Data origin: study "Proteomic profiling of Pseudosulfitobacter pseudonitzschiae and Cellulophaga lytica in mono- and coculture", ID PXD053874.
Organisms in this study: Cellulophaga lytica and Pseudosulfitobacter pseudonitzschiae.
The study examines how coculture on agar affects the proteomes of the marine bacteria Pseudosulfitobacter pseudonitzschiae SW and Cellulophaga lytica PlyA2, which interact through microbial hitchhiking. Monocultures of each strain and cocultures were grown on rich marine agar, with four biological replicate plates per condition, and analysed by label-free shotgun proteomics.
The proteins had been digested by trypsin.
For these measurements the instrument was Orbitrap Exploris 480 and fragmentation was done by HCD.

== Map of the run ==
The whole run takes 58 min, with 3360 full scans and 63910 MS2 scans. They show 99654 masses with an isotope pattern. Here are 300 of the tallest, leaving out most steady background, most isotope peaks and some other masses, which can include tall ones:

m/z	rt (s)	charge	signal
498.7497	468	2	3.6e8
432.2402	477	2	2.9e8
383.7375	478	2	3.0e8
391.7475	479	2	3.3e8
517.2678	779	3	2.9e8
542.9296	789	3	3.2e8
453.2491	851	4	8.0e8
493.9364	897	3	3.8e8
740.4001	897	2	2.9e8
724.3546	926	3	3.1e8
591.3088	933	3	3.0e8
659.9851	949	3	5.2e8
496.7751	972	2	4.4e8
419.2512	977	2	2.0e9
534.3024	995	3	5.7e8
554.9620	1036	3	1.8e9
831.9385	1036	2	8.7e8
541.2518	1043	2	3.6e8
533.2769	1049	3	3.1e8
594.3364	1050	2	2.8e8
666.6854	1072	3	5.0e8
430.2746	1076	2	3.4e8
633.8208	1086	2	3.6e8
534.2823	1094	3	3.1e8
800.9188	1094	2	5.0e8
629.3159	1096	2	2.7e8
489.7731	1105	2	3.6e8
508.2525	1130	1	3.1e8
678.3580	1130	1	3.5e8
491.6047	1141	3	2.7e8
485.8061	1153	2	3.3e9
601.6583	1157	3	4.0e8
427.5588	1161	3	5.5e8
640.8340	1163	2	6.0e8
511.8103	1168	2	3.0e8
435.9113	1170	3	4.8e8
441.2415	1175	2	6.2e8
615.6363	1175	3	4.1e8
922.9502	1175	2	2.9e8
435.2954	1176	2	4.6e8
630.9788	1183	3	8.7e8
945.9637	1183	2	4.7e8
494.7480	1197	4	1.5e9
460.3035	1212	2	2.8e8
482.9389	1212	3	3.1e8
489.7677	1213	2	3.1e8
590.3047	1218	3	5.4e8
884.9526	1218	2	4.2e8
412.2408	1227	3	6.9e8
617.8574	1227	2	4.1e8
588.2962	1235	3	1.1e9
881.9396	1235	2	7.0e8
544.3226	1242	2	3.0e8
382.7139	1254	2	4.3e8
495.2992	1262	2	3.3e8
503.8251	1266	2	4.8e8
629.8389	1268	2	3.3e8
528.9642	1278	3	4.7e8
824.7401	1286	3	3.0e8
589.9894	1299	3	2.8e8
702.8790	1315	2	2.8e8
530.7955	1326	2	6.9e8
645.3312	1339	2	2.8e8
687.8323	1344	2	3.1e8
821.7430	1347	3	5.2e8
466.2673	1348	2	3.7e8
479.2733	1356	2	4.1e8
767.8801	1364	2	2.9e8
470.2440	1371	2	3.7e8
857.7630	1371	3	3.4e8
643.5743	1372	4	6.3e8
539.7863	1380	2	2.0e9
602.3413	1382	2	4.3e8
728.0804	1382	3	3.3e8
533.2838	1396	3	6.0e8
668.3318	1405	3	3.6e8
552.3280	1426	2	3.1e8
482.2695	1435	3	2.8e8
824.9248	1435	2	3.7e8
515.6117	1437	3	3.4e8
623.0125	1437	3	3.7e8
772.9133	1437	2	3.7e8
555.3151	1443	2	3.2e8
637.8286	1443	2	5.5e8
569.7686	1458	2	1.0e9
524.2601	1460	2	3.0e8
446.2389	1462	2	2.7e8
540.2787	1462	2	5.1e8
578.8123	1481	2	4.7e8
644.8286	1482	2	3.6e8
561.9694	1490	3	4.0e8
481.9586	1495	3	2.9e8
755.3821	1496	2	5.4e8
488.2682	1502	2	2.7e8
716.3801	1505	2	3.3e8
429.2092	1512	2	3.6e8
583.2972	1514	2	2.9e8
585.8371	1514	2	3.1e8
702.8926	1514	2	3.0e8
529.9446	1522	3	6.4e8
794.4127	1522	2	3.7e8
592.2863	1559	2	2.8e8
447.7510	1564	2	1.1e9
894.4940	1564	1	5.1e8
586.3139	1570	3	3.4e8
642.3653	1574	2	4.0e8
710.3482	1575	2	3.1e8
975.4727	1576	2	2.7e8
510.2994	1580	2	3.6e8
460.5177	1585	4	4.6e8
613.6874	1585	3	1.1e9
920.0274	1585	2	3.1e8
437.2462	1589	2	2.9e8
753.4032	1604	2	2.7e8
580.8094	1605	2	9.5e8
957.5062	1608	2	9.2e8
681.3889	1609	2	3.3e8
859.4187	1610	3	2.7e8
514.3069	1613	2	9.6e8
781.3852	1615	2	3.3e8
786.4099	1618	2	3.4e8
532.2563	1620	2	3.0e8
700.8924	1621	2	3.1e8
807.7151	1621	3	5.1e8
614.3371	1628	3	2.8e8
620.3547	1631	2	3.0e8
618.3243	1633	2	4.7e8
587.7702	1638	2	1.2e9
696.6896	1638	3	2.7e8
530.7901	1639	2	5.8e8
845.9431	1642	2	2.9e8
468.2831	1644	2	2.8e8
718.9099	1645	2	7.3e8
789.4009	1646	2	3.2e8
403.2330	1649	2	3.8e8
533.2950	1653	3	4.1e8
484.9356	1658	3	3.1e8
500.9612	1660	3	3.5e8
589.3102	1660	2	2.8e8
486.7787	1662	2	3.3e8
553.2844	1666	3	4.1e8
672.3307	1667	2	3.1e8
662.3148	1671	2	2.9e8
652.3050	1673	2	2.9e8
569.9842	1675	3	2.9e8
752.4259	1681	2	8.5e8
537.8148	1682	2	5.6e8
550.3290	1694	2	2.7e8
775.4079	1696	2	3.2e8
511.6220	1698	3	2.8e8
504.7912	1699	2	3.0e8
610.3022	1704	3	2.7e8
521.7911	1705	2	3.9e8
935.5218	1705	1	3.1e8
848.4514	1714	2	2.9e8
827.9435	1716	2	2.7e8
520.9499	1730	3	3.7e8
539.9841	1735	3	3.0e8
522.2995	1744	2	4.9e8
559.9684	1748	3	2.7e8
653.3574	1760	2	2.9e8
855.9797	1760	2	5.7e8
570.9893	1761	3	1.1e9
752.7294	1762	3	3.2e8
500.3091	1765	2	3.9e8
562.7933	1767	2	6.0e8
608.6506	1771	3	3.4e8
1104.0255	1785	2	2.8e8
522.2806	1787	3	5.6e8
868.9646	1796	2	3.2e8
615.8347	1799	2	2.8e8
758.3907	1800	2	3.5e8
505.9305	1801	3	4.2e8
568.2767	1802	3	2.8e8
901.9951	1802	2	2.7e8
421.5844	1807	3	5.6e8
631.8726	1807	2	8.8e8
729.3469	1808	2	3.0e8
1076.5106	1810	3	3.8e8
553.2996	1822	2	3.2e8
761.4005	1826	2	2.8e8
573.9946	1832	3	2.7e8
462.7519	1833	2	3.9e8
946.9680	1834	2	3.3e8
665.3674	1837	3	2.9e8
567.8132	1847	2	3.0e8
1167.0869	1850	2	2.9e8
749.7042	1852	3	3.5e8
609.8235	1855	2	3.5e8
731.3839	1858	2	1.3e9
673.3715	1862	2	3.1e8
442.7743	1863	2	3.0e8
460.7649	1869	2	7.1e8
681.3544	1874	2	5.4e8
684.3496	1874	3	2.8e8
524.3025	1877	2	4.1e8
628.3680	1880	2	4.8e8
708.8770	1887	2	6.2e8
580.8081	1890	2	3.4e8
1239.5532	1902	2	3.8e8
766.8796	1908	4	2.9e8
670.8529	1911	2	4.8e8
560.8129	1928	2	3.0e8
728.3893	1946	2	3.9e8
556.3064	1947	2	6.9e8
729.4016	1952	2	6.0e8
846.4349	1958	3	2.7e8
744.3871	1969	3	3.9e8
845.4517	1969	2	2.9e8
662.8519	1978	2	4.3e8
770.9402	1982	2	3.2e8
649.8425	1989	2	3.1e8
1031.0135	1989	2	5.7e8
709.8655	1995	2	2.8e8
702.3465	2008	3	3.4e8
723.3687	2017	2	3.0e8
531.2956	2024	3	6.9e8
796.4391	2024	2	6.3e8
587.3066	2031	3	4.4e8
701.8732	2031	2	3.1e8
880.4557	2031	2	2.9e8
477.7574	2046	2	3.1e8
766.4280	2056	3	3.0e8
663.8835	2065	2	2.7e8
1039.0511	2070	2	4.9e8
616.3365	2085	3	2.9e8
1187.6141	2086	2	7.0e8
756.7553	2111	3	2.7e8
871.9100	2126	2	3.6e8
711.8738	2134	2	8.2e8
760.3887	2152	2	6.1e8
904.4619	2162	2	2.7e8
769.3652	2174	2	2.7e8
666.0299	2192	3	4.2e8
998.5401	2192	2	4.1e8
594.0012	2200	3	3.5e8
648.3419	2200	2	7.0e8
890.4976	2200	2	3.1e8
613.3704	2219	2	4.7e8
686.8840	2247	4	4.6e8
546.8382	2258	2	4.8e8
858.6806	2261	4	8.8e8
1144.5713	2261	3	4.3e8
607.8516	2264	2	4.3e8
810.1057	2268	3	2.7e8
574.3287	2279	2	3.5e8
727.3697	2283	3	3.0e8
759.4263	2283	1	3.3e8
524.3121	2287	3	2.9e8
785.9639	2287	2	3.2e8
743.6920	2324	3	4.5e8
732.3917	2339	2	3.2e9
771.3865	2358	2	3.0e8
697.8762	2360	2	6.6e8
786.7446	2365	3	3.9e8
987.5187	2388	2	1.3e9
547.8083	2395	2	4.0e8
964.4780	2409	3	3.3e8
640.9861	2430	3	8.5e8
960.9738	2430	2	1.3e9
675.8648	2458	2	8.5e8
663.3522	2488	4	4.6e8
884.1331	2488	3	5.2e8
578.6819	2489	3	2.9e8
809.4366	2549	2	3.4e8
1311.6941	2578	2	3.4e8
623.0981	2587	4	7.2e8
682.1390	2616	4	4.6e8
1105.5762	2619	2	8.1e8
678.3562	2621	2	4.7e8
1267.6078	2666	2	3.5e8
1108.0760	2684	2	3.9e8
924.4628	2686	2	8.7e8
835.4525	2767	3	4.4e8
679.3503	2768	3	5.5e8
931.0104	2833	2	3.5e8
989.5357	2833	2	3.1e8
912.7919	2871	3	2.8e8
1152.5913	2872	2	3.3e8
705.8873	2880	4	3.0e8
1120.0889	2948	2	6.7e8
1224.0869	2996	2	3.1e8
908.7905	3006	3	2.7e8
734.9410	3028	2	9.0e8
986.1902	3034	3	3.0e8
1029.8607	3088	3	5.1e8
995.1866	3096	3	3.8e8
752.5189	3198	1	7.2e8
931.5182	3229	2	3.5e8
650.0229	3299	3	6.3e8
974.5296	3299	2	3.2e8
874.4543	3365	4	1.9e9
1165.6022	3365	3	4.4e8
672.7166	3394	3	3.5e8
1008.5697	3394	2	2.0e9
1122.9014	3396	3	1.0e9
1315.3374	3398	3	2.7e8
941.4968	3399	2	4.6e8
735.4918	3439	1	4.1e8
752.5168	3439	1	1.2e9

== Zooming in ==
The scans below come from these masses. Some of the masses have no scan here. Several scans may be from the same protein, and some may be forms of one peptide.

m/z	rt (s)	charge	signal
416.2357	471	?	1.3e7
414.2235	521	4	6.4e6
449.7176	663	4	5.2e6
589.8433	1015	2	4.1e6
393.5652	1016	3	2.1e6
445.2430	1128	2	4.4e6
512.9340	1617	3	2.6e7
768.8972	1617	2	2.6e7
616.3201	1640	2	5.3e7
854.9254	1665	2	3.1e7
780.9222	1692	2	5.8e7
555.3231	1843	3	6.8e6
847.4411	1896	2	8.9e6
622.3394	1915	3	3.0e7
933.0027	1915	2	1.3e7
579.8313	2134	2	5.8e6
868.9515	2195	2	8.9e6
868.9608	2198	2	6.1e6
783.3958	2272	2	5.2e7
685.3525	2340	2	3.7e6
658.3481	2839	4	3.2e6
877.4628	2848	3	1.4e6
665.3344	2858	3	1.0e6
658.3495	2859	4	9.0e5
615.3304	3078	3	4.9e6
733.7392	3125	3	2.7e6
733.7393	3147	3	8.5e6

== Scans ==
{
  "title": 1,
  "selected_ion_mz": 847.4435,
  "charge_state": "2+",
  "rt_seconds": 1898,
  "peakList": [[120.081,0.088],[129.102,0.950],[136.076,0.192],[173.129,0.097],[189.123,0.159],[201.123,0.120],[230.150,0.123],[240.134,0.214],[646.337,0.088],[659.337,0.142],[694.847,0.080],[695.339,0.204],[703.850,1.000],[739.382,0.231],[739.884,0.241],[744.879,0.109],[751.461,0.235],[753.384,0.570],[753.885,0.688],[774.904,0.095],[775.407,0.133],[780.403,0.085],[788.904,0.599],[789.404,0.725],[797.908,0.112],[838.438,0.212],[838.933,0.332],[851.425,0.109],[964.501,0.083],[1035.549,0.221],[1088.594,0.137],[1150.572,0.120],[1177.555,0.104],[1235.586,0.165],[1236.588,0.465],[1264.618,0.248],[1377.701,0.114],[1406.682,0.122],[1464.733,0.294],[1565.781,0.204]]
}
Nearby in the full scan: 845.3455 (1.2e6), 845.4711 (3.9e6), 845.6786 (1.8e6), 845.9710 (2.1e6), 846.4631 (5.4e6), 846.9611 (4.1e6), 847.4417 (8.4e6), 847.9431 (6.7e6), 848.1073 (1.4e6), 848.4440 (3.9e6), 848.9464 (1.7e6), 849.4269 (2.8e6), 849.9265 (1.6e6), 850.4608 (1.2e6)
Matched peaks: 189.123 [y2], 851.425 [y7], 964.501 [y8], 1035.549 [y9], 1150.572 [y10], 1264.618 [y11], 1377.701 [y12], 1464.733 [y13], 1565.781 [y14], 230.150 [b2], 659.337 [b6], 646.337 [b11++], 1406.682 [b12], 703.850 [b12++], 753.384 [b13++], 788.904 [b14++], 694.847 [b12-H2O++], 695.339 [b12-NH3++], 838.438 [precursor-H2O++], 838.933 [precursor-NH3++], 173.129 [SL-CO internal], 201.123 [SL internal], 136.076 [immonium Y], 753.885 [b13++ 13C], 789.404 [b14++ 13C]
Hits:
#1 KTSLNDALREYDVAV, probability 0.99
Source protein: 2,3,4,5-tetrahydropyridine-2,6-dicarboxylate N-succinyltransferase (Celly_0077, F0RFH0)

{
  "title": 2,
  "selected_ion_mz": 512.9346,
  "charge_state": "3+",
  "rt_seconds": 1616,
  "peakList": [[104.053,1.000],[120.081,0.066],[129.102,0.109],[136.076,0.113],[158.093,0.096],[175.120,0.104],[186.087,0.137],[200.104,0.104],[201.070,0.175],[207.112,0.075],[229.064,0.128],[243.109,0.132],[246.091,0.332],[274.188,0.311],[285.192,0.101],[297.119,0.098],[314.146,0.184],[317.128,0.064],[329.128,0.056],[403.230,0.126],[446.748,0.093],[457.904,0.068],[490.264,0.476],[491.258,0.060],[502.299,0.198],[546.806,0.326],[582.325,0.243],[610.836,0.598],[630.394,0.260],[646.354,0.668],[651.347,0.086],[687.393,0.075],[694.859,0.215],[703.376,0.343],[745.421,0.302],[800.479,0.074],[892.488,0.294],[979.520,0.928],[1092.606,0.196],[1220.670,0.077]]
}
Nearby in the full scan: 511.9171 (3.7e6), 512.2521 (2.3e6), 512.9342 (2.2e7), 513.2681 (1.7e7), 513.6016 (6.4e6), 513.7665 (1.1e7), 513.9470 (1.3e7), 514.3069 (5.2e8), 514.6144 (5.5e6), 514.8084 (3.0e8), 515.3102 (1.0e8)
Matched peaks: 175.120 [y1], 1220.670 [y10], 610.836 [y10++], 646.354 [y11++], 703.376 [y12++], 246.091 [b2], 317.128 [b3], 158.093 [y1-NH3], 694.859 [y12-NH3++], 229.064 [b2-NH3], 186.087 [NA internal], 104.053 [immonium M], 120.081 [immonium F]
Hits:
#1 MNAVEIKDNSFLR, probability 0.80
Source protein: N-acetyltransferase domain-containing protein (Celly_0170, F0RGI0), if the peptide is right

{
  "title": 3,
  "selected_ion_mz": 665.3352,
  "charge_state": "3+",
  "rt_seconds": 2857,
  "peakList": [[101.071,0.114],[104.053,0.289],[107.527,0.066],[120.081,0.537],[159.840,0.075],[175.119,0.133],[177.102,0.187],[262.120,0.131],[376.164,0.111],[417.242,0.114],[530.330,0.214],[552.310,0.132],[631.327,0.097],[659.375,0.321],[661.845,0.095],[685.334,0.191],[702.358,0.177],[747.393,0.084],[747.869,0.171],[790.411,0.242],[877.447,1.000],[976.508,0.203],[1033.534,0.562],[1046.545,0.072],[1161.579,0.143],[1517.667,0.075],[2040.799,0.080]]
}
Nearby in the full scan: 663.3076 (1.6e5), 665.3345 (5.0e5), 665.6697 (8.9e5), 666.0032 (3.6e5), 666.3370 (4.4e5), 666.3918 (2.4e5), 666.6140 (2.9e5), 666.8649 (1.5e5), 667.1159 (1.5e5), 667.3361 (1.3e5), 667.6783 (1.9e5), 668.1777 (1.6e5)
Matched peaks: -
Hits: none found

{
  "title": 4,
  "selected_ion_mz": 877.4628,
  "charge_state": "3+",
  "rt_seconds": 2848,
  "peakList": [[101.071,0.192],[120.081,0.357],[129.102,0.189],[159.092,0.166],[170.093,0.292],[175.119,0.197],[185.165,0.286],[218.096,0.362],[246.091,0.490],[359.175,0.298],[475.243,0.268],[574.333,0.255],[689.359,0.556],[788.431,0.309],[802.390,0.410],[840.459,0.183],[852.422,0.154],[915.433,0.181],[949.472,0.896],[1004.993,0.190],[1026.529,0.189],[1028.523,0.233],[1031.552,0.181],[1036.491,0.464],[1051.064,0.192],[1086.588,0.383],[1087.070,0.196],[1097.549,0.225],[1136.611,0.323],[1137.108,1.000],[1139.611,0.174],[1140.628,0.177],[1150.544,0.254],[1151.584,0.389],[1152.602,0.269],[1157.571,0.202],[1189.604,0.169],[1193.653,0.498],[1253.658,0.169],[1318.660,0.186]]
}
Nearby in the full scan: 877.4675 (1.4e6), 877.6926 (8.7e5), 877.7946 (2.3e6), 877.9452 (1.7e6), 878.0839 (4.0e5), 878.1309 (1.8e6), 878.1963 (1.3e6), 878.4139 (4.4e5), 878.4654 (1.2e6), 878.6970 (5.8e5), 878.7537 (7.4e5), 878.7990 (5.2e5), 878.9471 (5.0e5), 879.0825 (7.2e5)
Matched peaks: 175.119 [y1], 1151.584 [y9], 1136.611 [y19++], 246.091 [b2], 359.175 [b3], 218.096 [a2], 120.081 [immonium F], 159.092 [immonium W]
Hits:
#1 NMITANFINGFKKPFWLFNTAR, probability 0.60
Source protein: Phosphoglycerate dehydrogenase (Celly_1757, F0RBF9), if the peptide is right
Likely interfering peptide: KAQPSLTNWIIENVSFPNAMVDR [z=3] - 802.390 [y7], 840.459 [b8], 1026.529 [b9], 1036.491 [y9]

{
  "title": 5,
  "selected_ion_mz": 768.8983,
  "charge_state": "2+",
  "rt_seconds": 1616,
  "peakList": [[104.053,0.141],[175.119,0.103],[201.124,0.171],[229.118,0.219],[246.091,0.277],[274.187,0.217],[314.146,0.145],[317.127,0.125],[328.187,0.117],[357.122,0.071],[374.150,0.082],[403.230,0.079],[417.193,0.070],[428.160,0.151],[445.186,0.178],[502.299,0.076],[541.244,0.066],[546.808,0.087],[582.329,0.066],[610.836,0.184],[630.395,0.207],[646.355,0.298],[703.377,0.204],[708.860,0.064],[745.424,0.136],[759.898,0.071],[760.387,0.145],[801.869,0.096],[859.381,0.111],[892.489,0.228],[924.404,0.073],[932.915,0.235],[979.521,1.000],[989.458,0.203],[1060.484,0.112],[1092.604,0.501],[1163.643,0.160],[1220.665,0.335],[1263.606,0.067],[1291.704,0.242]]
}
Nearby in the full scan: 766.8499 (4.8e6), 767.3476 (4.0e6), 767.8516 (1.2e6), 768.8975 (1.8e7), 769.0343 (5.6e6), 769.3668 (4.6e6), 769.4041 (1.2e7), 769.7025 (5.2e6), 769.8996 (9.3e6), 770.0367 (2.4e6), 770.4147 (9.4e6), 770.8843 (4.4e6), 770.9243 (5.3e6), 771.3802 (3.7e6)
Matched peaks: 175.119 [y1], 1220.665 [y10], 610.836 [y10++], 1291.704 [y11], 646.355 [y11++], 703.377 [y12++], 246.091 [b2], 317.127 [b3], 759.898 [precursor-H2O++], 760.387 [precursor-NH3++], 104.053 [immonium M]
Hits:
#1 MNAVEIKDNSFLR, probability 0.65
Source protein: N-acetyltransferase domain-containing protein (Celly_0170, F0RGI0), if the peptide is right

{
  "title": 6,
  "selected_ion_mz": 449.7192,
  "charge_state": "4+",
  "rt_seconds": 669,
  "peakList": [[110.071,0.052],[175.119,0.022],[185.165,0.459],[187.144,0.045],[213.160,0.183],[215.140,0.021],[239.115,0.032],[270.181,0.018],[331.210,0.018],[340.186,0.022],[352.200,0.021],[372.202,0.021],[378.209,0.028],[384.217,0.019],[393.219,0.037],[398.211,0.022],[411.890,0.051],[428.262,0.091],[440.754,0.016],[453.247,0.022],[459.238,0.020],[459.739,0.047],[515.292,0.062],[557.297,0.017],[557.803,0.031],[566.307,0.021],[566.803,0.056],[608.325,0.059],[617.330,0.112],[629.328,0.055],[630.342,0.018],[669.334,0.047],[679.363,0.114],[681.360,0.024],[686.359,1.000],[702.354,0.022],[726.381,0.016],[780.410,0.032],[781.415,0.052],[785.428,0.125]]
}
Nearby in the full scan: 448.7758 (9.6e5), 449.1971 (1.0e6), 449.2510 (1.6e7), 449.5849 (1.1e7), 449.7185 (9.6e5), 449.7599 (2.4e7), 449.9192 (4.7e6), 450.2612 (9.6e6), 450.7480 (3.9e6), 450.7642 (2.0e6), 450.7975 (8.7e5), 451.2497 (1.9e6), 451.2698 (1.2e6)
Matched peaks: -
Hits: unidentified
Several fragments fit a peptide of similar m/z: LVGNSPGVR [z=2] - 175.119 [y1], 213.160 [b2], 270.181 [b3], 331.210 [y3], 428.262 [y4], 515.292 [y5], 686.359 [y7], 785.428 [y8]

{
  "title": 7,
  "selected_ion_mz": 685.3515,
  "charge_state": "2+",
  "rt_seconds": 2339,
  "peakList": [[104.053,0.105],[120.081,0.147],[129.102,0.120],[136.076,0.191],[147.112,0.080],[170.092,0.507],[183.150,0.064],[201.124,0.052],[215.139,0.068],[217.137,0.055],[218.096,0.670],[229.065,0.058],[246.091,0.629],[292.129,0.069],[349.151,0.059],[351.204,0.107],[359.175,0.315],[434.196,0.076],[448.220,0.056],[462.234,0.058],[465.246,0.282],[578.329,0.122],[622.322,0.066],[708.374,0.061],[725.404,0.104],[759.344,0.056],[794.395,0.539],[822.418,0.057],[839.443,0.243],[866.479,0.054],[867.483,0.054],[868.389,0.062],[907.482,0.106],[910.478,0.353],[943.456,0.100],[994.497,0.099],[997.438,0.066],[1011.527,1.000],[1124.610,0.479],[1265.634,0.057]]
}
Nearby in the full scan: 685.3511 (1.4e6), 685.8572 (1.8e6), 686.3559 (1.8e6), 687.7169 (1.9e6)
Matched peaks: 147.112 [y1], 351.204 [y3], 465.246 [y4], 578.329 [y5], 725.404 [y6], 839.443 [y7], 910.478 [y8], 1011.527 [y9], 1124.610 [y10], 246.091 [b2], 359.175 [b3], 129.102 [y1-H2O], 448.220 [y4-NH3], 708.374 [y6-NH3], 822.418 [y7-NH3], 994.497 [y9-NH3], 229.065 [b2-NH3], 218.096 [a2], 215.139 [IT internal], 104.053 [immonium M], 120.081 [immonium F]
Hits:
#1 NMITANFINGFK, probability 0.99
Source protein: Phosphoglycerate dehydrogenase (Celly_1757, F0RBF9)

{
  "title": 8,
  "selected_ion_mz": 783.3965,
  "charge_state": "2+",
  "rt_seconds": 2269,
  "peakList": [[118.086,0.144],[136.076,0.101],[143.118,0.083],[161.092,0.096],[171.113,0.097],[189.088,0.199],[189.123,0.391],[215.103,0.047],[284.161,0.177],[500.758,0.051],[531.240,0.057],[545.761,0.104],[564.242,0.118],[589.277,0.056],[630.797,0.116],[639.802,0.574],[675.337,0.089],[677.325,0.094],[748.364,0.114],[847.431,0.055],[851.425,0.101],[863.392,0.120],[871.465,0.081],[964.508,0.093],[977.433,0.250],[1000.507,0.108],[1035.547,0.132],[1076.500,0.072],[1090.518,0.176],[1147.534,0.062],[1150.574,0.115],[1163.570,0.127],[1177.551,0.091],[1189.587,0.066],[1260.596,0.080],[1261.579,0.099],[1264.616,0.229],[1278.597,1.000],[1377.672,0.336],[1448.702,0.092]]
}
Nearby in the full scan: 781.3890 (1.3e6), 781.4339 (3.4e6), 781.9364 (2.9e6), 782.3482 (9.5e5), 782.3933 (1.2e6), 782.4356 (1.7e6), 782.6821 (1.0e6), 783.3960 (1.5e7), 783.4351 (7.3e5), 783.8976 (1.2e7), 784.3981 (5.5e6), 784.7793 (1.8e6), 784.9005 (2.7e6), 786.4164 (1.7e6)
Against scan 1, the neutral mass is about 128.09 Da lighter. The peaks in common include scan 1's y2, y7, y8, y9, y10 and y11. Moved by the same mass, divided by the ion's charge: that scan's b6 to 531.240 (b5 here), b12 to 1278.597 (b11 here), b12++ to 639.802 (b11++ here).
Matched peaks: 118.086 [y1], 189.123 [y2], 851.425 [y7], 964.508 [y8], 1035.547 [y9], 1150.574 [y10], 1264.616 [y11], 189.088 [b2], 531.240 [b5], 871.465 [b8], 1000.507 [b9], 500.758 [b9++], 1163.570 [b10], 1278.597 [b11], 639.802 [b11++], 1377.672 [b12], 1448.702 [b13], 171.113 [y2-H2O], 284.161 [b3-H2O], 1260.596 [b11-H2O], 1261.579 [b11-NH3], 630.797 [b11-H2O++], 161.092 [a2], 215.103 [DV internal], 564.242 [REYD internal], 136.076 [immonium Y]
Hits:
#1 TSLNDALREYDVAV, probability 0.99
Source protein: 2,3,4,5-tetrahydropyridine-2,6-dicarboxylate N-succinyltransferase (Celly_0077, F0RFH0)

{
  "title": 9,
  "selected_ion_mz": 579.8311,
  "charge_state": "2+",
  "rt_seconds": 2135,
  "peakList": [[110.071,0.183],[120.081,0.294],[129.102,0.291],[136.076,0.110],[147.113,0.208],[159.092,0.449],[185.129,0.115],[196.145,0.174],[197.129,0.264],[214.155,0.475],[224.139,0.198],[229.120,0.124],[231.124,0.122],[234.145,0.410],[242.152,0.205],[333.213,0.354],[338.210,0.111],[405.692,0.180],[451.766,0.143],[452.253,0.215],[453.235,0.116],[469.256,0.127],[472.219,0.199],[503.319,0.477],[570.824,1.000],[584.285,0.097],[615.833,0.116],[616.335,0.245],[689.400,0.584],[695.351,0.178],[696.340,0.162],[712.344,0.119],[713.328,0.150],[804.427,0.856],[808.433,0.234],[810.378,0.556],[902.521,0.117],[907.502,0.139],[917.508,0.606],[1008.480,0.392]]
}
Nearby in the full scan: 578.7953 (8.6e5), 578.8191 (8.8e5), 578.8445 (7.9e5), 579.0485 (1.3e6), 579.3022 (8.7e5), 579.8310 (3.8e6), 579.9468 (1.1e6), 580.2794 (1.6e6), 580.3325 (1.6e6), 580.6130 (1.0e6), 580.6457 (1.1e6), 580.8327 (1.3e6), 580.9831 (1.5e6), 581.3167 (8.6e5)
Matched peaks: 147.113 [y1], 234.145 [y2], 333.213 [y3], 503.319 [y5], 689.400 [y6], 804.427 [y7], 917.508 [y8], 242.152 [b2], 129.102 [y1-H2O], 224.139 [b2-H2O], 338.210 [b3-NH3], 452.253 [b4-H2O], 453.235 [b4-NH3], 695.351 [b6-H2O], 696.340 [b6-NH3], 808.433 [b7-H2O], 907.502 [b8-H2O], 214.155 [a2], 570.824 [precursor-H2O++], 229.120 [ID internal], 472.219 [IDWG internal], 159.092 [immonium W]
Hits:
#1 QLIDWGIVSK, probability 0.99
Source protein: HTH-type transcriptional regulator (Celly_2094, F0REE0)
Likely interfering peptide: WMFKHPTPEDFFR [z=3] - 469.256 [y3], 584.285 [y4], 713.328 [y5], 810.378 [y6], 1008.480 [y8]

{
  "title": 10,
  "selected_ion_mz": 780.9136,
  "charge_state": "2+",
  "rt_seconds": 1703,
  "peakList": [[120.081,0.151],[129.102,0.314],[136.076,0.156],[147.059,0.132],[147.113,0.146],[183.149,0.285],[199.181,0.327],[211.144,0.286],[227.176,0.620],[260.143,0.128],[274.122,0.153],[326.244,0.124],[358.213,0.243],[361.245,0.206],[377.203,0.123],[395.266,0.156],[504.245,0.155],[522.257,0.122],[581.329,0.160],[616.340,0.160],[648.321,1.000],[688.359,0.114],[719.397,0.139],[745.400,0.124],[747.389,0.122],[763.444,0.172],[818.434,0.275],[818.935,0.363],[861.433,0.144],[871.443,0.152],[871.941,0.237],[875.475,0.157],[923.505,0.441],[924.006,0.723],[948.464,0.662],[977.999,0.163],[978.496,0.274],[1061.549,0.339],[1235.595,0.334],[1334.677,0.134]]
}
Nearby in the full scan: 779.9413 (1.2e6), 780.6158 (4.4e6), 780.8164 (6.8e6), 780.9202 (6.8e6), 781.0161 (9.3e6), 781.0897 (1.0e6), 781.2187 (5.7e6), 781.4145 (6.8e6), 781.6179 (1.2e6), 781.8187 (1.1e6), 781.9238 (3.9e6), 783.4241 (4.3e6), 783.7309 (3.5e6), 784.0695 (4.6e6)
Matched peaks: -
Hits: no confident match

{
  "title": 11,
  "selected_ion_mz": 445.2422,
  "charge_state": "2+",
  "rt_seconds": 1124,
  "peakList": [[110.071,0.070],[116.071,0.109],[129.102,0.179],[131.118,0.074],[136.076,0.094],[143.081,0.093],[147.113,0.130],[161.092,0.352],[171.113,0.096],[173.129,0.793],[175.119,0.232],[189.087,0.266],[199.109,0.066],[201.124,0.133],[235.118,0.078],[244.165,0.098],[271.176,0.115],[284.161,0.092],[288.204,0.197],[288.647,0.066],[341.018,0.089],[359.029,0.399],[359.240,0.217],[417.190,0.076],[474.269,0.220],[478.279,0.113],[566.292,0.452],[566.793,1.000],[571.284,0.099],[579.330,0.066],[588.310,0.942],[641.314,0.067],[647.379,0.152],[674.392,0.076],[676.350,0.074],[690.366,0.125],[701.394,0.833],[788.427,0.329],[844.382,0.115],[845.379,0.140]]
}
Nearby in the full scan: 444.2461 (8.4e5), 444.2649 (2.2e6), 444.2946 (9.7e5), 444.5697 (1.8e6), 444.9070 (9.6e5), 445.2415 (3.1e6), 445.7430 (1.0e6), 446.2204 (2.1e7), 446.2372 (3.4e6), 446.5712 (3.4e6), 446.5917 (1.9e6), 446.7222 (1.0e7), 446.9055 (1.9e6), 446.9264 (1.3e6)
Compared with scan 8, this peptide measures about 676.31 Da lighter. Recurring here: that scan's b2. Shifted by that mass: that scan's y7 to 175.119 (y1 here), y8 to 288.204 (y2 here), y9 to 359.240 (y3 here), y10 to 474.269 (y4 here), y11 to 588.310 (y5 here).
Matched peaks: 175.119 [y1], 288.204 [y2], 359.240 [y3], 474.269 [y4], 588.310 [y5], 701.394 [y6], 788.427 [y7], 189.087 [b2], 271.176 [y2-NH3], 571.284 [y5-NH3], 284.161 [b3-H2O], 161.092 [a2], 173.129 [SL-CO internal], 201.124 [SL internal]
Hits:
#1 TSLNDALR, probability 0.99
Source protein: 2,3,4,5-tetrahydropyridine-2,6-dicarboxylate N-succinyltransferase (Celly_0077, F0RFH0)

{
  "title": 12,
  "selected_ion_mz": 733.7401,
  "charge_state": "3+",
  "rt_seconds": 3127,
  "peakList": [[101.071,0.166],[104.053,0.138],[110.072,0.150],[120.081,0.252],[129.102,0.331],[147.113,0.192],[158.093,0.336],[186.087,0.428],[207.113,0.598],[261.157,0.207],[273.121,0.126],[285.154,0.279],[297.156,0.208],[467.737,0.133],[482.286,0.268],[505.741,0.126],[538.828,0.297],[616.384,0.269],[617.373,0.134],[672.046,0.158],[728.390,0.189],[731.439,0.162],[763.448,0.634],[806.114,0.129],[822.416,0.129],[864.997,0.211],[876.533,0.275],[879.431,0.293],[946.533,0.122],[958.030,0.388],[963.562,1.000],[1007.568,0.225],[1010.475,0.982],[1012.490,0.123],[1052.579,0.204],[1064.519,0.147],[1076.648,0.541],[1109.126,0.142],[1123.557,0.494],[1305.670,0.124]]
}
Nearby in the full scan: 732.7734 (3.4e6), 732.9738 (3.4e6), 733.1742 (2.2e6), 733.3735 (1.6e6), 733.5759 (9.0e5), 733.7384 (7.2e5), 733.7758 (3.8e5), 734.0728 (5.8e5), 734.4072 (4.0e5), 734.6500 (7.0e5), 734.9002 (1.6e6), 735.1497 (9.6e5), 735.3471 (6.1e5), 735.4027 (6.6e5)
Matched peaks: 147.113 [y1], 261.157 [y2], 616.384 [y5], 763.448 [y6], 876.533 [y7], 963.562 [y8], 482.286 [y8++], 1076.648 [y9], 538.828 [y9++], 864.997 [y15++], 958.030 [y17++], 1007.568 [y18++], 672.046 [y18+++], 186.087 [b2], 285.154 [b3], 822.416 [b8], 879.431 [b9], 1010.475 [b10], 505.741 [b10++], 1123.557 [b11], 129.102 [y1-H2O], 946.533 [y8-NH3], 1305.670 [b13-H2O], 158.093 [a2], 104.053 [immonium M], 110.072 [immonium H], 120.081 [immonium F]
Hits:
#1 NAVGEHTLGMILSLFNKLNK, probability 0.99
Source protein: Phosphoglycerate dehydrogenase (Celly_1757, F0RBF9)

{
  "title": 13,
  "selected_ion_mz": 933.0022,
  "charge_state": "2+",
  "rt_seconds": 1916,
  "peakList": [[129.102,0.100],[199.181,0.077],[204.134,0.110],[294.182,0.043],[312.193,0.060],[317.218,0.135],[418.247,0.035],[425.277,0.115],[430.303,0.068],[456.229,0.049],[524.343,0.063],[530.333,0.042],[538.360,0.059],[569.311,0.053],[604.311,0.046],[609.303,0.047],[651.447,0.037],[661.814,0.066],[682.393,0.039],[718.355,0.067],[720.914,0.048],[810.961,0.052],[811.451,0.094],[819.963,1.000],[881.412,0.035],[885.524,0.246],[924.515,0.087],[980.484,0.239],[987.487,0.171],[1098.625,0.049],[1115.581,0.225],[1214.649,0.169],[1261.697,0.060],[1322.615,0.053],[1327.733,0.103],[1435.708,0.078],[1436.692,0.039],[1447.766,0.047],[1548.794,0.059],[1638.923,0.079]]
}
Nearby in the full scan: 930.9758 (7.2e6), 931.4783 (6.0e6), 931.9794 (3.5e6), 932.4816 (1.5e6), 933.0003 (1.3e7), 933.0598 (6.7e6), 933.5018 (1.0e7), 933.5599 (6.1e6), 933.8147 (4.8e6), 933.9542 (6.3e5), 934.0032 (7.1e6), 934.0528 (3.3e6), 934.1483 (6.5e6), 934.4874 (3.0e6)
Matched peaks: 204.134 [y2], 317.218 [y3], 430.303 [y4], 885.524 [y8], 1098.625 [y10], 1261.697 [y11], 1447.766 [y13], 418.247 [b4], 604.311 [b6], 881.412 [b8], 980.484 [b9], 1322.615 [b12], 661.814 [b12++], 1435.708 [b13], 718.355 [b13++], 1548.794 [b14], 129.102 [y1-H2O], 456.229 [PC[+71.0371]AL internal], 569.311 [PC[+71.0371]ALI internal], 682.393 [PC[+71.0371]ALII internal]
Hits:
#1 KFAAGEYNVPC[+71.0371]ALIIGK, probability 0.90
Source protein: 2,3,4,5-tetrahydropyridine-2,6-dicarboxylate N-succinyltransferase (Celly_0077, F0RFH0)

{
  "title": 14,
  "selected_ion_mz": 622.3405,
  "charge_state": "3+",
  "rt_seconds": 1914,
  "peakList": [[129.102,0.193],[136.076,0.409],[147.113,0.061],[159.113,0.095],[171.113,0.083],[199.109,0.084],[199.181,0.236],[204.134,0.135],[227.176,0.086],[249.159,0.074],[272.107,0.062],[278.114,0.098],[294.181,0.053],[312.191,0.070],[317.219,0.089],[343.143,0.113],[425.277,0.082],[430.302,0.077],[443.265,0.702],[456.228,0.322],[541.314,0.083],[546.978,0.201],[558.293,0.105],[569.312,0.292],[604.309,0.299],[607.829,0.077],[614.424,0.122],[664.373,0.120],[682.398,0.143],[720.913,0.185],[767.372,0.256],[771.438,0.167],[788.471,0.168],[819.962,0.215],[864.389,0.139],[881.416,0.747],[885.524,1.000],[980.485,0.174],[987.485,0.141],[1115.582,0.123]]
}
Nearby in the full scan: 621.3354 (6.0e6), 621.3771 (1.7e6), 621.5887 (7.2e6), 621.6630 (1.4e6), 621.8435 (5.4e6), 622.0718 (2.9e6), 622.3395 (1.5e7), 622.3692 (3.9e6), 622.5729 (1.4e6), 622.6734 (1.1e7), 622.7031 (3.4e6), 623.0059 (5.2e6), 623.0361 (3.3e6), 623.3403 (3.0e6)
The same neutral mass as scan 13, at another charge and at about the same time. The peaks in common include that scan's b6, b8, b9, y2, y3, y4 and y8.
Matched peaks: 147.113 [y1], 204.134 [y2], 317.219 [y3], 159.113 [y3++], 430.302 [y4], 614.424 [y6], 788.471 [y7], 885.524 [y8], 443.265 [y8++], 604.309 [b6], 767.372 [b7], 881.416 [b8], 980.485 [b9], 129.102 [y1-H2O], 771.438 [y7-NH3], 541.314 [y10-NH3++], 864.389 [b8-NH3], 171.113 [IG internal], 199.181 [LI-CO internal], 227.176 [LI internal], 272.107 [PC[+71.0371] internal], 278.114 [YN internal], 343.143 [PC[+71.0371]A internal], 456.228 [PC[+71.0371]AL internal], 569.312 [PC[+71.0371]ALI internal], 682.398 [PC[+71.0371]ALII internal], 136.076 [immonium Y]
Hits:
#1 KFAAGEYNVPC[+71.0371]ALIIGK, probability 0.90
Source protein: 2,3,4,5-tetrahydropyridine-2,6-dicarboxylate N-succinyltransferase (Celly_0077, F0RFH0)

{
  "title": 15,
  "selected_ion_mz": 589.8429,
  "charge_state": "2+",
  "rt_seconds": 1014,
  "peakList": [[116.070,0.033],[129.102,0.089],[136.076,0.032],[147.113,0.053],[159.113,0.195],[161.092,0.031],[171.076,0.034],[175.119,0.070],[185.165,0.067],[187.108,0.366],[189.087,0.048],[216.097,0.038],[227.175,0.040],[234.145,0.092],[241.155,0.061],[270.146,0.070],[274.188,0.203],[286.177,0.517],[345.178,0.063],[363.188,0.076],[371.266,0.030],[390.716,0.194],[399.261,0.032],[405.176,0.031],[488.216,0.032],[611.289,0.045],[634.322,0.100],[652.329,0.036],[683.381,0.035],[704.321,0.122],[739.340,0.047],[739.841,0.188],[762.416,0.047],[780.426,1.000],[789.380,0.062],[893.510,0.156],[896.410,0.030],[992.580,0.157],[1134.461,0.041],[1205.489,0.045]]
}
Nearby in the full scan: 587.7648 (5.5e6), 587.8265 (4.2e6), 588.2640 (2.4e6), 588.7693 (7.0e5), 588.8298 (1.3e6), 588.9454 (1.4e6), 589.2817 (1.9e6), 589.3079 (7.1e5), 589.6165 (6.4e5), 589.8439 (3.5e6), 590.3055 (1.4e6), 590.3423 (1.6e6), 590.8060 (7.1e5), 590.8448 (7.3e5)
Matched peaks: 147.113 [y1], 780.426 [y7], 390.716 [y7++], 893.510 [y8], 992.580 [y9], 187.108 [b2], 286.177 [b3], 399.261 [b4], 129.102 [y1-H2O], 762.416 [y7-H2O], 159.113 [a2], 371.266 [a4], 405.176 [PGSY internal], 634.322 [PGSYTK internal], 136.076 [immonium Y]
Hits:
#1 SVVIPGSYTKK, probability 0.99
Source protein: 2,3,4,5-tetrahydropyridine-2,6-dicarboxylate N-succinyltransferase (Celly_0077, F0RFH0)

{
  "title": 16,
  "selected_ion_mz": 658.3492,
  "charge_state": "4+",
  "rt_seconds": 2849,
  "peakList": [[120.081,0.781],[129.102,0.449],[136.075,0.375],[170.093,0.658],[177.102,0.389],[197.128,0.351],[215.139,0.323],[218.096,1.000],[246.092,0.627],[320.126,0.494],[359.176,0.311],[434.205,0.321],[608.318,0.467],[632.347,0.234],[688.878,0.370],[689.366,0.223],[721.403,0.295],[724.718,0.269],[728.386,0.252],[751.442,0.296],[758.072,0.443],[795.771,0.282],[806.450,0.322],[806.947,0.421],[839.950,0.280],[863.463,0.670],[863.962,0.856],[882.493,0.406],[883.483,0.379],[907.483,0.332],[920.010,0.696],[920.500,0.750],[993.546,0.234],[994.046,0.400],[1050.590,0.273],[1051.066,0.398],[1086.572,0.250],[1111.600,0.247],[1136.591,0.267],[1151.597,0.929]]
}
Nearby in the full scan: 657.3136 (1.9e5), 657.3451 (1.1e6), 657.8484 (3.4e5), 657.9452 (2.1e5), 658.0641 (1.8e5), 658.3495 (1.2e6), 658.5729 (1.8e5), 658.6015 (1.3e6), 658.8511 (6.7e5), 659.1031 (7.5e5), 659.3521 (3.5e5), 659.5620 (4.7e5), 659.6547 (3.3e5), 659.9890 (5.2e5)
Matched peaks: 608.318 [y5], 721.403 [y6], 907.483 [y7], 1151.597 [y9], 806.450 [y13++], 863.463 [y14++], 920.010 [y15++], 993.546 [y16++], 758.072 [y19+++], 795.771 [y20+++], 246.092 [b2], 359.176 [b3], 218.096 [a2], 197.128 [IT-H2O internal], 215.139 [IT internal], 434.205 [TANF internal], 120.081 [immonium F], 806.947 [y13++ 13C], 863.962 [y14++ 13C], 994.046 [y16++ 13C]
Hits:
#1 NMITANFINGFKKPFWLFNTAR, probability 0.90
Source protein: Phosphoglycerate dehydrogenase (Celly_1757, F0RBF9)

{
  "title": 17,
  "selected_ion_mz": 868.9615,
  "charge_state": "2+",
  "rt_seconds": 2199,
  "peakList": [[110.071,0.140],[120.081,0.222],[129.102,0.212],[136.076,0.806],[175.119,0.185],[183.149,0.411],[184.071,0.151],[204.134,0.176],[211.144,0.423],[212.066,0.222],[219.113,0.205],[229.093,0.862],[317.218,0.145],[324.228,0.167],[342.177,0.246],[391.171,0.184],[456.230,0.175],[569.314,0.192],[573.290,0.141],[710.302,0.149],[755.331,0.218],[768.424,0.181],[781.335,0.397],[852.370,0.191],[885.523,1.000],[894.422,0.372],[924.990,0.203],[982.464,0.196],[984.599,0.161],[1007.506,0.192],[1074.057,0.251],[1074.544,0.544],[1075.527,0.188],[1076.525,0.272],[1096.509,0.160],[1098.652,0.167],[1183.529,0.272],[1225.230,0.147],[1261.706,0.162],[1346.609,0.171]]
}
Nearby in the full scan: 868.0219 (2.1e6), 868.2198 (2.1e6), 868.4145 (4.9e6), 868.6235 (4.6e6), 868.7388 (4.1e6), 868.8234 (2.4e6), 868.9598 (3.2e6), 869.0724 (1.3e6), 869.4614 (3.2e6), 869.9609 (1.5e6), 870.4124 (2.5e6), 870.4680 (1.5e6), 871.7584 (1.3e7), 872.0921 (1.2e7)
Against scan 13, this peptide measures about 128.08 Da lighter. Recurring here: that scan's y2, y3, y8 and y11.
Matched peaks: 204.134 [y2], 317.218 [y3], 885.523 [y8], 984.599 [y9], 1098.652 [y10], 1261.706 [y11], 219.113 [b2], 129.102 [y1-H2O], 456.230 [PC[+71.0371]AL internal], 569.314 [PC[+71.0371]ALI internal], 120.081 [immonium F], 136.076 [immonium Y]
Hits:
#1 FAAGEYNVPC[+71.0371]ALIIGK, probability 0.90
Source protein: 2,3,4,5-tetrahydropyridine-2,6-dicarboxylate N-succinyltransferase (Celly_0077, F0RFH0)

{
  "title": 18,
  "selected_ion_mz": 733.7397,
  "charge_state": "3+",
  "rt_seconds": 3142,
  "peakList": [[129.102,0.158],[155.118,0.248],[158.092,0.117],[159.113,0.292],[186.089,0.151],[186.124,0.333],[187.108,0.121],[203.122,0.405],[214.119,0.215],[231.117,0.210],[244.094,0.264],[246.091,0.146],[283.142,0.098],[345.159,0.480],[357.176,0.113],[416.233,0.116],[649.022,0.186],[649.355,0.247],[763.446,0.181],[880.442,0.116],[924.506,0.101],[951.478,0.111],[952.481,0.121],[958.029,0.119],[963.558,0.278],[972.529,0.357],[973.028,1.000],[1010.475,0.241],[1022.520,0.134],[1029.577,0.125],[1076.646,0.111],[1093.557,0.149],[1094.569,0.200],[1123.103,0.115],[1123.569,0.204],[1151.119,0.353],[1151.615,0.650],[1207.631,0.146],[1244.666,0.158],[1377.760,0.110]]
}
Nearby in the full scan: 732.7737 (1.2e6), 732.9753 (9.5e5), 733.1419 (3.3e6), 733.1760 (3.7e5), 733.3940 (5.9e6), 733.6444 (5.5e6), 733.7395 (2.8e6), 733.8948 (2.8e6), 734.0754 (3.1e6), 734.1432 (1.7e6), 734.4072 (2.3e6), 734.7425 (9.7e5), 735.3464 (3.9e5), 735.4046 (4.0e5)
Same precursor as scan 12 and at about the same time. The peaks in common include scan 12's b2, b10, b11, y6, y8, y9 and y17++.
Matched peaks: 763.446 [y6], 963.558 [y8], 1076.646 [y9], 958.029 [y17++], 186.089 [b2], 1010.475 [b10], 1123.569 [b11], 129.102 [y1-H2O], 158.092 [a2]
Hits:
#1 NAVGEHTLGMILSLFNKLNK, probability 0.90
Source protein: Phosphoglycerate dehydrogenase (Celly_1757, F0RBF9)
Likely interfering peptide: VMNVSVGGELPAAAEKAVLAAAEEFEKAK [z=4] - 231.117 [b2], 345.159 [b3], 880.442 [y7], 951.478 [y8], 1022.520 [y9], 1093.557 [y10]

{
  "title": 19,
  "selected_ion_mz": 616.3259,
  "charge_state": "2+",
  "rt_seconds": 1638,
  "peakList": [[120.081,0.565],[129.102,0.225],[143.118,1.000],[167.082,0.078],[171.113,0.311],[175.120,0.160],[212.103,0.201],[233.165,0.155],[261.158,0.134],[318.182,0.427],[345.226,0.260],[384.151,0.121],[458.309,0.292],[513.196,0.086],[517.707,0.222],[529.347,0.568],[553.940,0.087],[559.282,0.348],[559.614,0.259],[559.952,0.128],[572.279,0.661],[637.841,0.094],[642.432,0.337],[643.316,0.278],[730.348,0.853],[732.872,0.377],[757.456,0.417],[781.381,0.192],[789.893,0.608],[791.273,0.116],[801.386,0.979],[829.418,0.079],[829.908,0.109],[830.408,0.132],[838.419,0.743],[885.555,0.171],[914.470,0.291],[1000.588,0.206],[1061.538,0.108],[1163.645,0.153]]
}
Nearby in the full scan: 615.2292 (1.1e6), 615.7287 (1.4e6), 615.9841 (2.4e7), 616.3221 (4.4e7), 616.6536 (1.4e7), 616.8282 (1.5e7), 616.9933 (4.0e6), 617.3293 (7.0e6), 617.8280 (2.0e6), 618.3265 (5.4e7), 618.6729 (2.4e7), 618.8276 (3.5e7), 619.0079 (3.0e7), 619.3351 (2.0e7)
Matched peaks: 175.120 [y1], 572.279 [y5], 643.316 [y6], 730.348 [y7], 801.386 [y8], 914.470 [y9], 1061.538 [y10], 171.113 [b2], 318.182 [b3], 143.118 [a2], 233.165 [IF-CO internal], 261.158 [IF internal], 120.081 [immonium F]
Hits:
#1 GIFLASAPEGNR, probability 0.99
Source protein: Phosphoglycerate dehydrogenase (Celly_1757, F0RBF9)
Likely interfering peptide: AVPNGDEYDKDIALGIR [z=3] - 345.226 [y3], 458.309 [y4], 529.347 [y5], 642.432 [y6], 757.456 [y7], 885.555 [y8], 1163.645 [y10]

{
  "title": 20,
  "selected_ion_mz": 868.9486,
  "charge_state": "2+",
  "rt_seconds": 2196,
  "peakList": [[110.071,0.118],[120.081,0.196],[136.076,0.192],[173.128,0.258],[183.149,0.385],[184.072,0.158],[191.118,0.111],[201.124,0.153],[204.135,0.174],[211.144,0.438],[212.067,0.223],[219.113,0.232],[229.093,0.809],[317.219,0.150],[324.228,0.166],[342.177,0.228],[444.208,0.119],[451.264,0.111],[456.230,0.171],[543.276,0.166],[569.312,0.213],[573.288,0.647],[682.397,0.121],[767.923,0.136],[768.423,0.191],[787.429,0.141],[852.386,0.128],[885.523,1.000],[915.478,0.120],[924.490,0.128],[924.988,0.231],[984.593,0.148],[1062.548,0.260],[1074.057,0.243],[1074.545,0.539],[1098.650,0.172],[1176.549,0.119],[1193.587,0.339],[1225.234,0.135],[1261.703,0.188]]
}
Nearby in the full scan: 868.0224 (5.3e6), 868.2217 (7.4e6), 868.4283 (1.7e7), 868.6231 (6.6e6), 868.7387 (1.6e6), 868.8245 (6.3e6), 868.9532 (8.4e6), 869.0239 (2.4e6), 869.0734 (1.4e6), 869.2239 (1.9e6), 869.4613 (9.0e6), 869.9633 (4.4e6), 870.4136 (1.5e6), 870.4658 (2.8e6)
The same precursor as scan 17 and at about the same time. The peaks in common include that scan's b2, y2, y3, y8, y9 and y11.
Matched peaks: 204.135 [y2], 317.219 [y3], 885.523 [y8], 984.593 [y9], 1261.703 [y11], 219.113 [b2], 852.386 [b8], 191.118 [a2], 456.230 [PC[+71.0371]AL internal], 569.312 [PC[+71.0371]ALI internal], 682.397 [PC[+71.0371]ALII internal], 120.081 [immonium F], 136.076 [immonium Y]
Hits:
#1 FAAGEYNVPC[+71.0371]ALIIGK, probability 0.80
Source protein: 2,3,4,5-tetrahydropyridine-2,6-dicarboxylate N-succinyltransferase (Celly_0077, F0RFH0), if the peptide is right

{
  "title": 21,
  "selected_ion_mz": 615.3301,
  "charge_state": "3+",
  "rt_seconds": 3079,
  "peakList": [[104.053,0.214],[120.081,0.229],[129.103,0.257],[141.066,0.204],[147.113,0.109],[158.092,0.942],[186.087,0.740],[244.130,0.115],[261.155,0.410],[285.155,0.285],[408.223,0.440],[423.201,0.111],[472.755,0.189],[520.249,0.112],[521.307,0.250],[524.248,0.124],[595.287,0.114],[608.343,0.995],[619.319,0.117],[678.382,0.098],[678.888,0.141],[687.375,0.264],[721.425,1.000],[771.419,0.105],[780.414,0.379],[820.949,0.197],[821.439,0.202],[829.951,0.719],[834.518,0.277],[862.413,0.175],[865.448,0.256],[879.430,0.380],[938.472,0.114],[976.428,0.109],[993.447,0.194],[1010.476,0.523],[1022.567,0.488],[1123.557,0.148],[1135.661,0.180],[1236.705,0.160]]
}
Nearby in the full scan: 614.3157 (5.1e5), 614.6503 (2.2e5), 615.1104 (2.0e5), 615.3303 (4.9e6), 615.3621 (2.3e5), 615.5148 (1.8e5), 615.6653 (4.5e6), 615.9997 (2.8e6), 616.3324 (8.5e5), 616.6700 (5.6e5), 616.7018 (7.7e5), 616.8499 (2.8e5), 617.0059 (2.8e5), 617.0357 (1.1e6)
Against scan 18, this peptide measures about 355.23 Da lighter. Shared peaks include scan 18's b2, b10 and b11. Shifted by that mass, divided by the ion's charge: scan 18's y6 to 408.223 (y3 here), y8 to 608.343 (y5 here), y9 to 721.425 (y6 here), y17++ to 780.414 (y14++ here).
Matched peaks: 147.113 [y1], 261.155 [y2], 408.223 [y3], 521.307 [y4], 608.343 [y5], 721.425 [y6], 834.518 [y7], 1022.567 [y9], 1135.661 [y10], 1236.705 [y11], 687.375 [y12++], 780.414 [y14++], 829.951 [y15++], 186.087 [b2], 285.155 [b3], 879.430 [b9], 1010.476 [b10], 1123.557 [b11], 129.103 [y1-H2O], 244.130 [y2-NH3], 678.382 [y12-H2O++], 771.419 [y14-H2O++], 820.949 [y15-H2O++], 821.439 [y15-NH3++], 862.413 [b9-NH3], 993.447 [b10-NH3], 158.092 [a2], 423.201 [VGEH internal], 104.053 [immonium M], 120.081 [immonium F], 678.888 [y12-H2O++ 13C]
Hits:
#1 NAVGEHTLGMILSLFNK, probability 0.99
Source protein: Phosphoglycerate dehydrogenase (Celly_1757, F0RBF9)

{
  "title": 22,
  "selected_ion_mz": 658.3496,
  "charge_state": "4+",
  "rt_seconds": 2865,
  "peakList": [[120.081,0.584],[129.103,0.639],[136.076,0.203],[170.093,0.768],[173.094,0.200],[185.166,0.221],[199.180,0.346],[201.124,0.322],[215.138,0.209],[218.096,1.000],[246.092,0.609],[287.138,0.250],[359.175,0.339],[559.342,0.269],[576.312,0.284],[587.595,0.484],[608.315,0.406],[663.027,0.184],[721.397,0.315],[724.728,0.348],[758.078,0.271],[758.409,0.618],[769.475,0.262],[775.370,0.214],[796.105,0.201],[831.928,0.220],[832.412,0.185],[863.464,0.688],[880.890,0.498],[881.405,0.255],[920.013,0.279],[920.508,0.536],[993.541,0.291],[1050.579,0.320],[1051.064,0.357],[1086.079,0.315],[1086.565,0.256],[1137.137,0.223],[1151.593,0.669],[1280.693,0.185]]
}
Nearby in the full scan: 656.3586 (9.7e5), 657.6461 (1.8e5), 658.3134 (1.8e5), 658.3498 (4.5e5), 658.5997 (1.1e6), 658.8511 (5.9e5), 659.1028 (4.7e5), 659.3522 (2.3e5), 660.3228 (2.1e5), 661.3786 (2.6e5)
Same precursor as scan 16 and at about the same time. The peaks in common include scan 16's b3, y5, y6, y9, y14++, y15++, y16++ and y19+++.
Matched peaks: 608.315 [y5], 721.397 [y6], 1151.593 [y9], 576.312 [y9++], 863.464 [y14++], 920.013 [y15++], 993.541 [y16++], 1050.579 [y17++], 1086.079 [y18++], 758.078 [y19+++], 246.092 [b2], 359.175 [b3], 218.096 [a2], 173.094 [TA internal], 215.138 [IT internal], 287.138 [TAN internal], 120.081 [immonium F], 758.409 [y19+++ 13C], 920.508 [y15++ 13C]
Hits:
#1 NMITANFINGFKKPFWLFNTAR, probability 0.90
Source protein: Phosphoglycerate dehydrogenase (Celly_1757, F0RBF9)

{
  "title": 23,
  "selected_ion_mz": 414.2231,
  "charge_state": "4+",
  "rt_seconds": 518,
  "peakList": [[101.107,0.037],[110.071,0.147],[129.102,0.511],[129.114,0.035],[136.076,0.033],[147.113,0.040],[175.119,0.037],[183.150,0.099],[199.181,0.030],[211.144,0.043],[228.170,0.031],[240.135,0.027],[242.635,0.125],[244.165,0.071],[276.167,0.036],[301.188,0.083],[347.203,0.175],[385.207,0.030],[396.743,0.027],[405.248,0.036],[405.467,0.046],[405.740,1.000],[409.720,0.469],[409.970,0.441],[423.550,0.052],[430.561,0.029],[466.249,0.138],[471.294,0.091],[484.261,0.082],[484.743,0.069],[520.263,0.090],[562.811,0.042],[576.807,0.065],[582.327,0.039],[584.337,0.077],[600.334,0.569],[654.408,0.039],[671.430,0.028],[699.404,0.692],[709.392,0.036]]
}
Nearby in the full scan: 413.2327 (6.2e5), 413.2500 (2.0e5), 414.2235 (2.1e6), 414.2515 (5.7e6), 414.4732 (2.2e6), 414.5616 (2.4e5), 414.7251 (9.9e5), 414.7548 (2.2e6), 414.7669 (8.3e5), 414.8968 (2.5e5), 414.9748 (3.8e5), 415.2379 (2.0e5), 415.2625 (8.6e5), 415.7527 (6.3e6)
Matched peaks: -
Hits: no reliable match
Several fragments fit a peptide of similar m/z: KVEGIGPK [z=2] - 147.113 [y1], 228.170 [b2], 244.165 [y2], 301.188 [y3], 471.294 [y5], 584.337 [b6], 600.334 [y6], 699.404 [y7]

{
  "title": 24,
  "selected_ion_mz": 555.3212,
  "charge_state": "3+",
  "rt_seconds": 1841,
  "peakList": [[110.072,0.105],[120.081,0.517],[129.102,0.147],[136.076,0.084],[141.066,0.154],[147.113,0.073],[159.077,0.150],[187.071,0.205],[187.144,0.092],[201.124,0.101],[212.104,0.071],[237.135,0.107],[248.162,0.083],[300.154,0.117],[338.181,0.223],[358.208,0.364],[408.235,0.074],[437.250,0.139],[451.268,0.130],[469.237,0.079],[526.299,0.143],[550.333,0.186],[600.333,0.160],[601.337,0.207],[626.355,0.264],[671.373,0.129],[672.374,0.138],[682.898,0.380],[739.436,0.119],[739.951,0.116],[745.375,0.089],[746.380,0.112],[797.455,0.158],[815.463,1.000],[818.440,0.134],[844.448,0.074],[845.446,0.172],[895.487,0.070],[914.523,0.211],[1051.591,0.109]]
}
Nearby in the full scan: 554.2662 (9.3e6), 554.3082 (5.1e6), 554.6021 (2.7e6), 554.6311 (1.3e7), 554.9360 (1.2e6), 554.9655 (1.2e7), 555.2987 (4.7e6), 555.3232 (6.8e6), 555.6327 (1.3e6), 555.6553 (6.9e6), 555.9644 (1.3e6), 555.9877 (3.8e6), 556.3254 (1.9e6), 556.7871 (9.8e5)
Matched peaks: 147.113 [y1], 248.162 [y2], 815.463 [y7], 408.235 [y7++], 914.523 [y8], 1051.591 [y9], 526.299 [y9++], 626.355 [y11++], 682.898 [y12++], 739.436 [y13++], 187.071 [b2], 300.154 [b3], 129.102 [y1-H2O], 797.455 [y7-H2O], 159.077 [a2], 201.124 [LS internal], 237.135 [HV internal], 338.181 [SLH internal], 437.250 [SLHV internal], 451.268 [LSLH internal], 110.072 [immonium H]
Hits:
#1 ADILSLHVPQTQLTK, probability 0.98
Source protein: Phosphoglycerate dehydrogenase (Celly_1757, F0RBF9)
Likely interfering peptide: KVDLSDSVFAIEPNK [z=3] - 358.208 [y3], 600.333 [y5], 671.373 [y6], 745.375 [b7], 818.440 [y7]

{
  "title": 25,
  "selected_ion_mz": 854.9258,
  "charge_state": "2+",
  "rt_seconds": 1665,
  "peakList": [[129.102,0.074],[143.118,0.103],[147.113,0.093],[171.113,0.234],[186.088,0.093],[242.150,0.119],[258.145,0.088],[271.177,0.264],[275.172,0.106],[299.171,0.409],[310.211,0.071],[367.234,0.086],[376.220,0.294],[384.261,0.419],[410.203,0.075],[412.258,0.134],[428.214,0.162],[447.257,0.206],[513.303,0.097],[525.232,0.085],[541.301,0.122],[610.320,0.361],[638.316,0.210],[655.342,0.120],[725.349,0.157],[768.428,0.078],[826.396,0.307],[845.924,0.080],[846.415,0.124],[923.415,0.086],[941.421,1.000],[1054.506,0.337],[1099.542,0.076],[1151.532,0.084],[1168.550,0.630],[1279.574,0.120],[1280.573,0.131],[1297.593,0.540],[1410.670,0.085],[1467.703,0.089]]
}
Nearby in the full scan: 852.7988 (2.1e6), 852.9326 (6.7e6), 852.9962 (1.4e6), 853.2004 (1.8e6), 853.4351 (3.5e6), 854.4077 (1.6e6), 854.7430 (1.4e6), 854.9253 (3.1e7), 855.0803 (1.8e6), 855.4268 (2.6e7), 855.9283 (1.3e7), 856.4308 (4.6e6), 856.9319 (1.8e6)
Matched peaks: 147.113 [y1], 275.172 [y2], 376.220 [y3], 447.257 [y4], 610.320 [y5], 725.349 [y6], 826.396 [y7], 941.421 [y8], 1054.506 [y9], 1168.550 [y10], 1297.593 [y11], 1410.670 [y12], 1467.703 [y13], 171.113 [b2], 242.150 [b3], 299.171 [b4], 412.258 [b5], 541.301 [b6], 655.342 [b7], 768.428 [b8], 129.102 [y1-H2O], 258.145 [y2-NH3], 923.415 [y8-H2O], 1151.532 [y10-NH3], 1279.574 [y11-H2O], 1280.573 [y11-NH3], 638.316 [b7-NH3], 143.118 [a2], 271.177 [a4], 384.261 [a5], 513.303 [a6], 845.924 [precursor-H2O++], 846.415 [precursor-NH3++], 186.088 [GAG internal]
Hits:
#1 LGAGLENIDTDYATQK, probability 0.99
Source protein: Phosphoglycerate dehydrogenase (Celly_1757, F0RBF9)

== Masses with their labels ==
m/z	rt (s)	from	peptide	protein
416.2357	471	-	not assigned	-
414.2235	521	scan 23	not assigned	-
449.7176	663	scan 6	not assigned	-
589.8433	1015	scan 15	SVVIPGSYTKK	2,3,4,5-tetrahydropyridine-2,6-dicarboxylate N-succinyltransferase (F0RFH0)
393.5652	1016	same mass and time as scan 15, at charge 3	SVVIPGSYTKK	2,3,4,5-tetrahydropyridine-2,6-dicarboxylate N-succinyltransferase (F0RFH0)
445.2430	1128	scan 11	TSLNDALR	2,3,4,5-tetrahydropyridine-2,6-dicarboxylate N-succinyltransferase (F0RFH0)
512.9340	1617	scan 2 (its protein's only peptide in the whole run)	MNAVEIKDNSFLR (uncertain)	N-acetyltransferase domain-containing protein (F0RGI0), if the peptide is right (rests on one peptide)
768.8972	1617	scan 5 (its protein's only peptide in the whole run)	MNAVEIKDNSFLR (uncertain)	N-acetyltransferase domain-containing protein (F0RGI0), if the peptide is right (rests on one peptide)
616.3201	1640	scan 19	GIFLASAPEGNR	Phosphoglycerate dehydrogenase (F0RBF9)
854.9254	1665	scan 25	LGAGLENIDTDYATQK	Phosphoglycerate dehydrogenase (F0RBF9)
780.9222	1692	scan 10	not assigned	-
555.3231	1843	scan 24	ADILSLHVPQTQLTK	Phosphoglycerate dehydrogenase (F0RBF9)
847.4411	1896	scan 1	KTSLNDALREYDVAV	2,3,4,5-tetrahydropyridine-2,6-dicarboxylate N-succinyltransferase (F0RFH0)
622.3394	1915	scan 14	KFAAGEYNVPC[+71.0371]ALIIGK	2,3,4,5-tetrahydropyridine-2,6-dicarboxylate N-succinyltransferase (F0RFH0)
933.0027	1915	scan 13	KFAAGEYNVPC[+71.0371]ALIIGK	2,3,4,5-tetrahydropyridine-2,6-dicarboxylate N-succinyltransferase (F0RFH0)
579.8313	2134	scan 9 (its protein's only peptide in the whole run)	QLIDWGIVSK	HTH-type transcriptional regulator (F0REE0) (rests on one peptide)
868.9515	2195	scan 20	FAAGEYNVPC[+71.0371]ALIIGK (uncertain)	2,3,4,5-tetrahydropyridine-2,6-dicarboxylate N-succinyltransferase (F0RFH0), if the peptide is right
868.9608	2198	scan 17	FAAGEYNVPC[+71.0371]ALIIGK	2,3,4,5-tetrahydropyridine-2,6-dicarboxylate N-succinyltransferase (F0RFH0)
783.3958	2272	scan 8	TSLNDALREYDVAV	2,3,4,5-tetrahydropyridine-2,6-dicarboxylate N-succinyltransferase (F0RFH0)
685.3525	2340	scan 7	NMITANFINGFK	Phosphoglycerate dehydrogenase (F0RBF9)
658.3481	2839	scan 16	NMITANFINGFKKPFWLFNTAR	Phosphoglycerate dehydrogenase (F0RBF9)
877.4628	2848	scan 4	NMITANFINGFKKPFWLFNTAR (uncertain)	Phosphoglycerate dehydrogenase (F0RBF9), if the peptide is right
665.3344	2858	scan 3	not assigned	-
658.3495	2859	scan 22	NMITANFINGFKKPFWLFNTAR	Phosphoglycerate dehydrogenase (F0RBF9)
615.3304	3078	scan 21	NAVGEHTLGMILSLFNK	Phosphoglycerate dehydrogenase (F0RBF9)
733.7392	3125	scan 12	NAVGEHTLGMILSLFNKLNK	Phosphoglycerate dehydrogenase (F0RBF9)
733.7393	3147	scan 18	NAVGEHTLGMILSLFNKLNK	Phosphoglycerate dehydrogenase (F0RBF9)

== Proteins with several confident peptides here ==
- Scans 1, 8, 11, 13, 14, 15 and 17: 6 peptides of 2,3,4,5-tetrahydropyridine-2,6-dicarboxylate N-succinyltransferase (Celly_0077, F0RFH0). These scans cover residues 223-249 and 257-271 of its 271 residues. Scan 20 may belong here too.
- Scans 7, 12, 16, 18, 19, 21, 22, 24 and 25: 7 peptides of Phosphoglycerate dehydrogenase (Celly_1757, F0RBF9). These scans cover residues 70-117 and 191-227 of its 312 residues. Scan 4 may belong here too.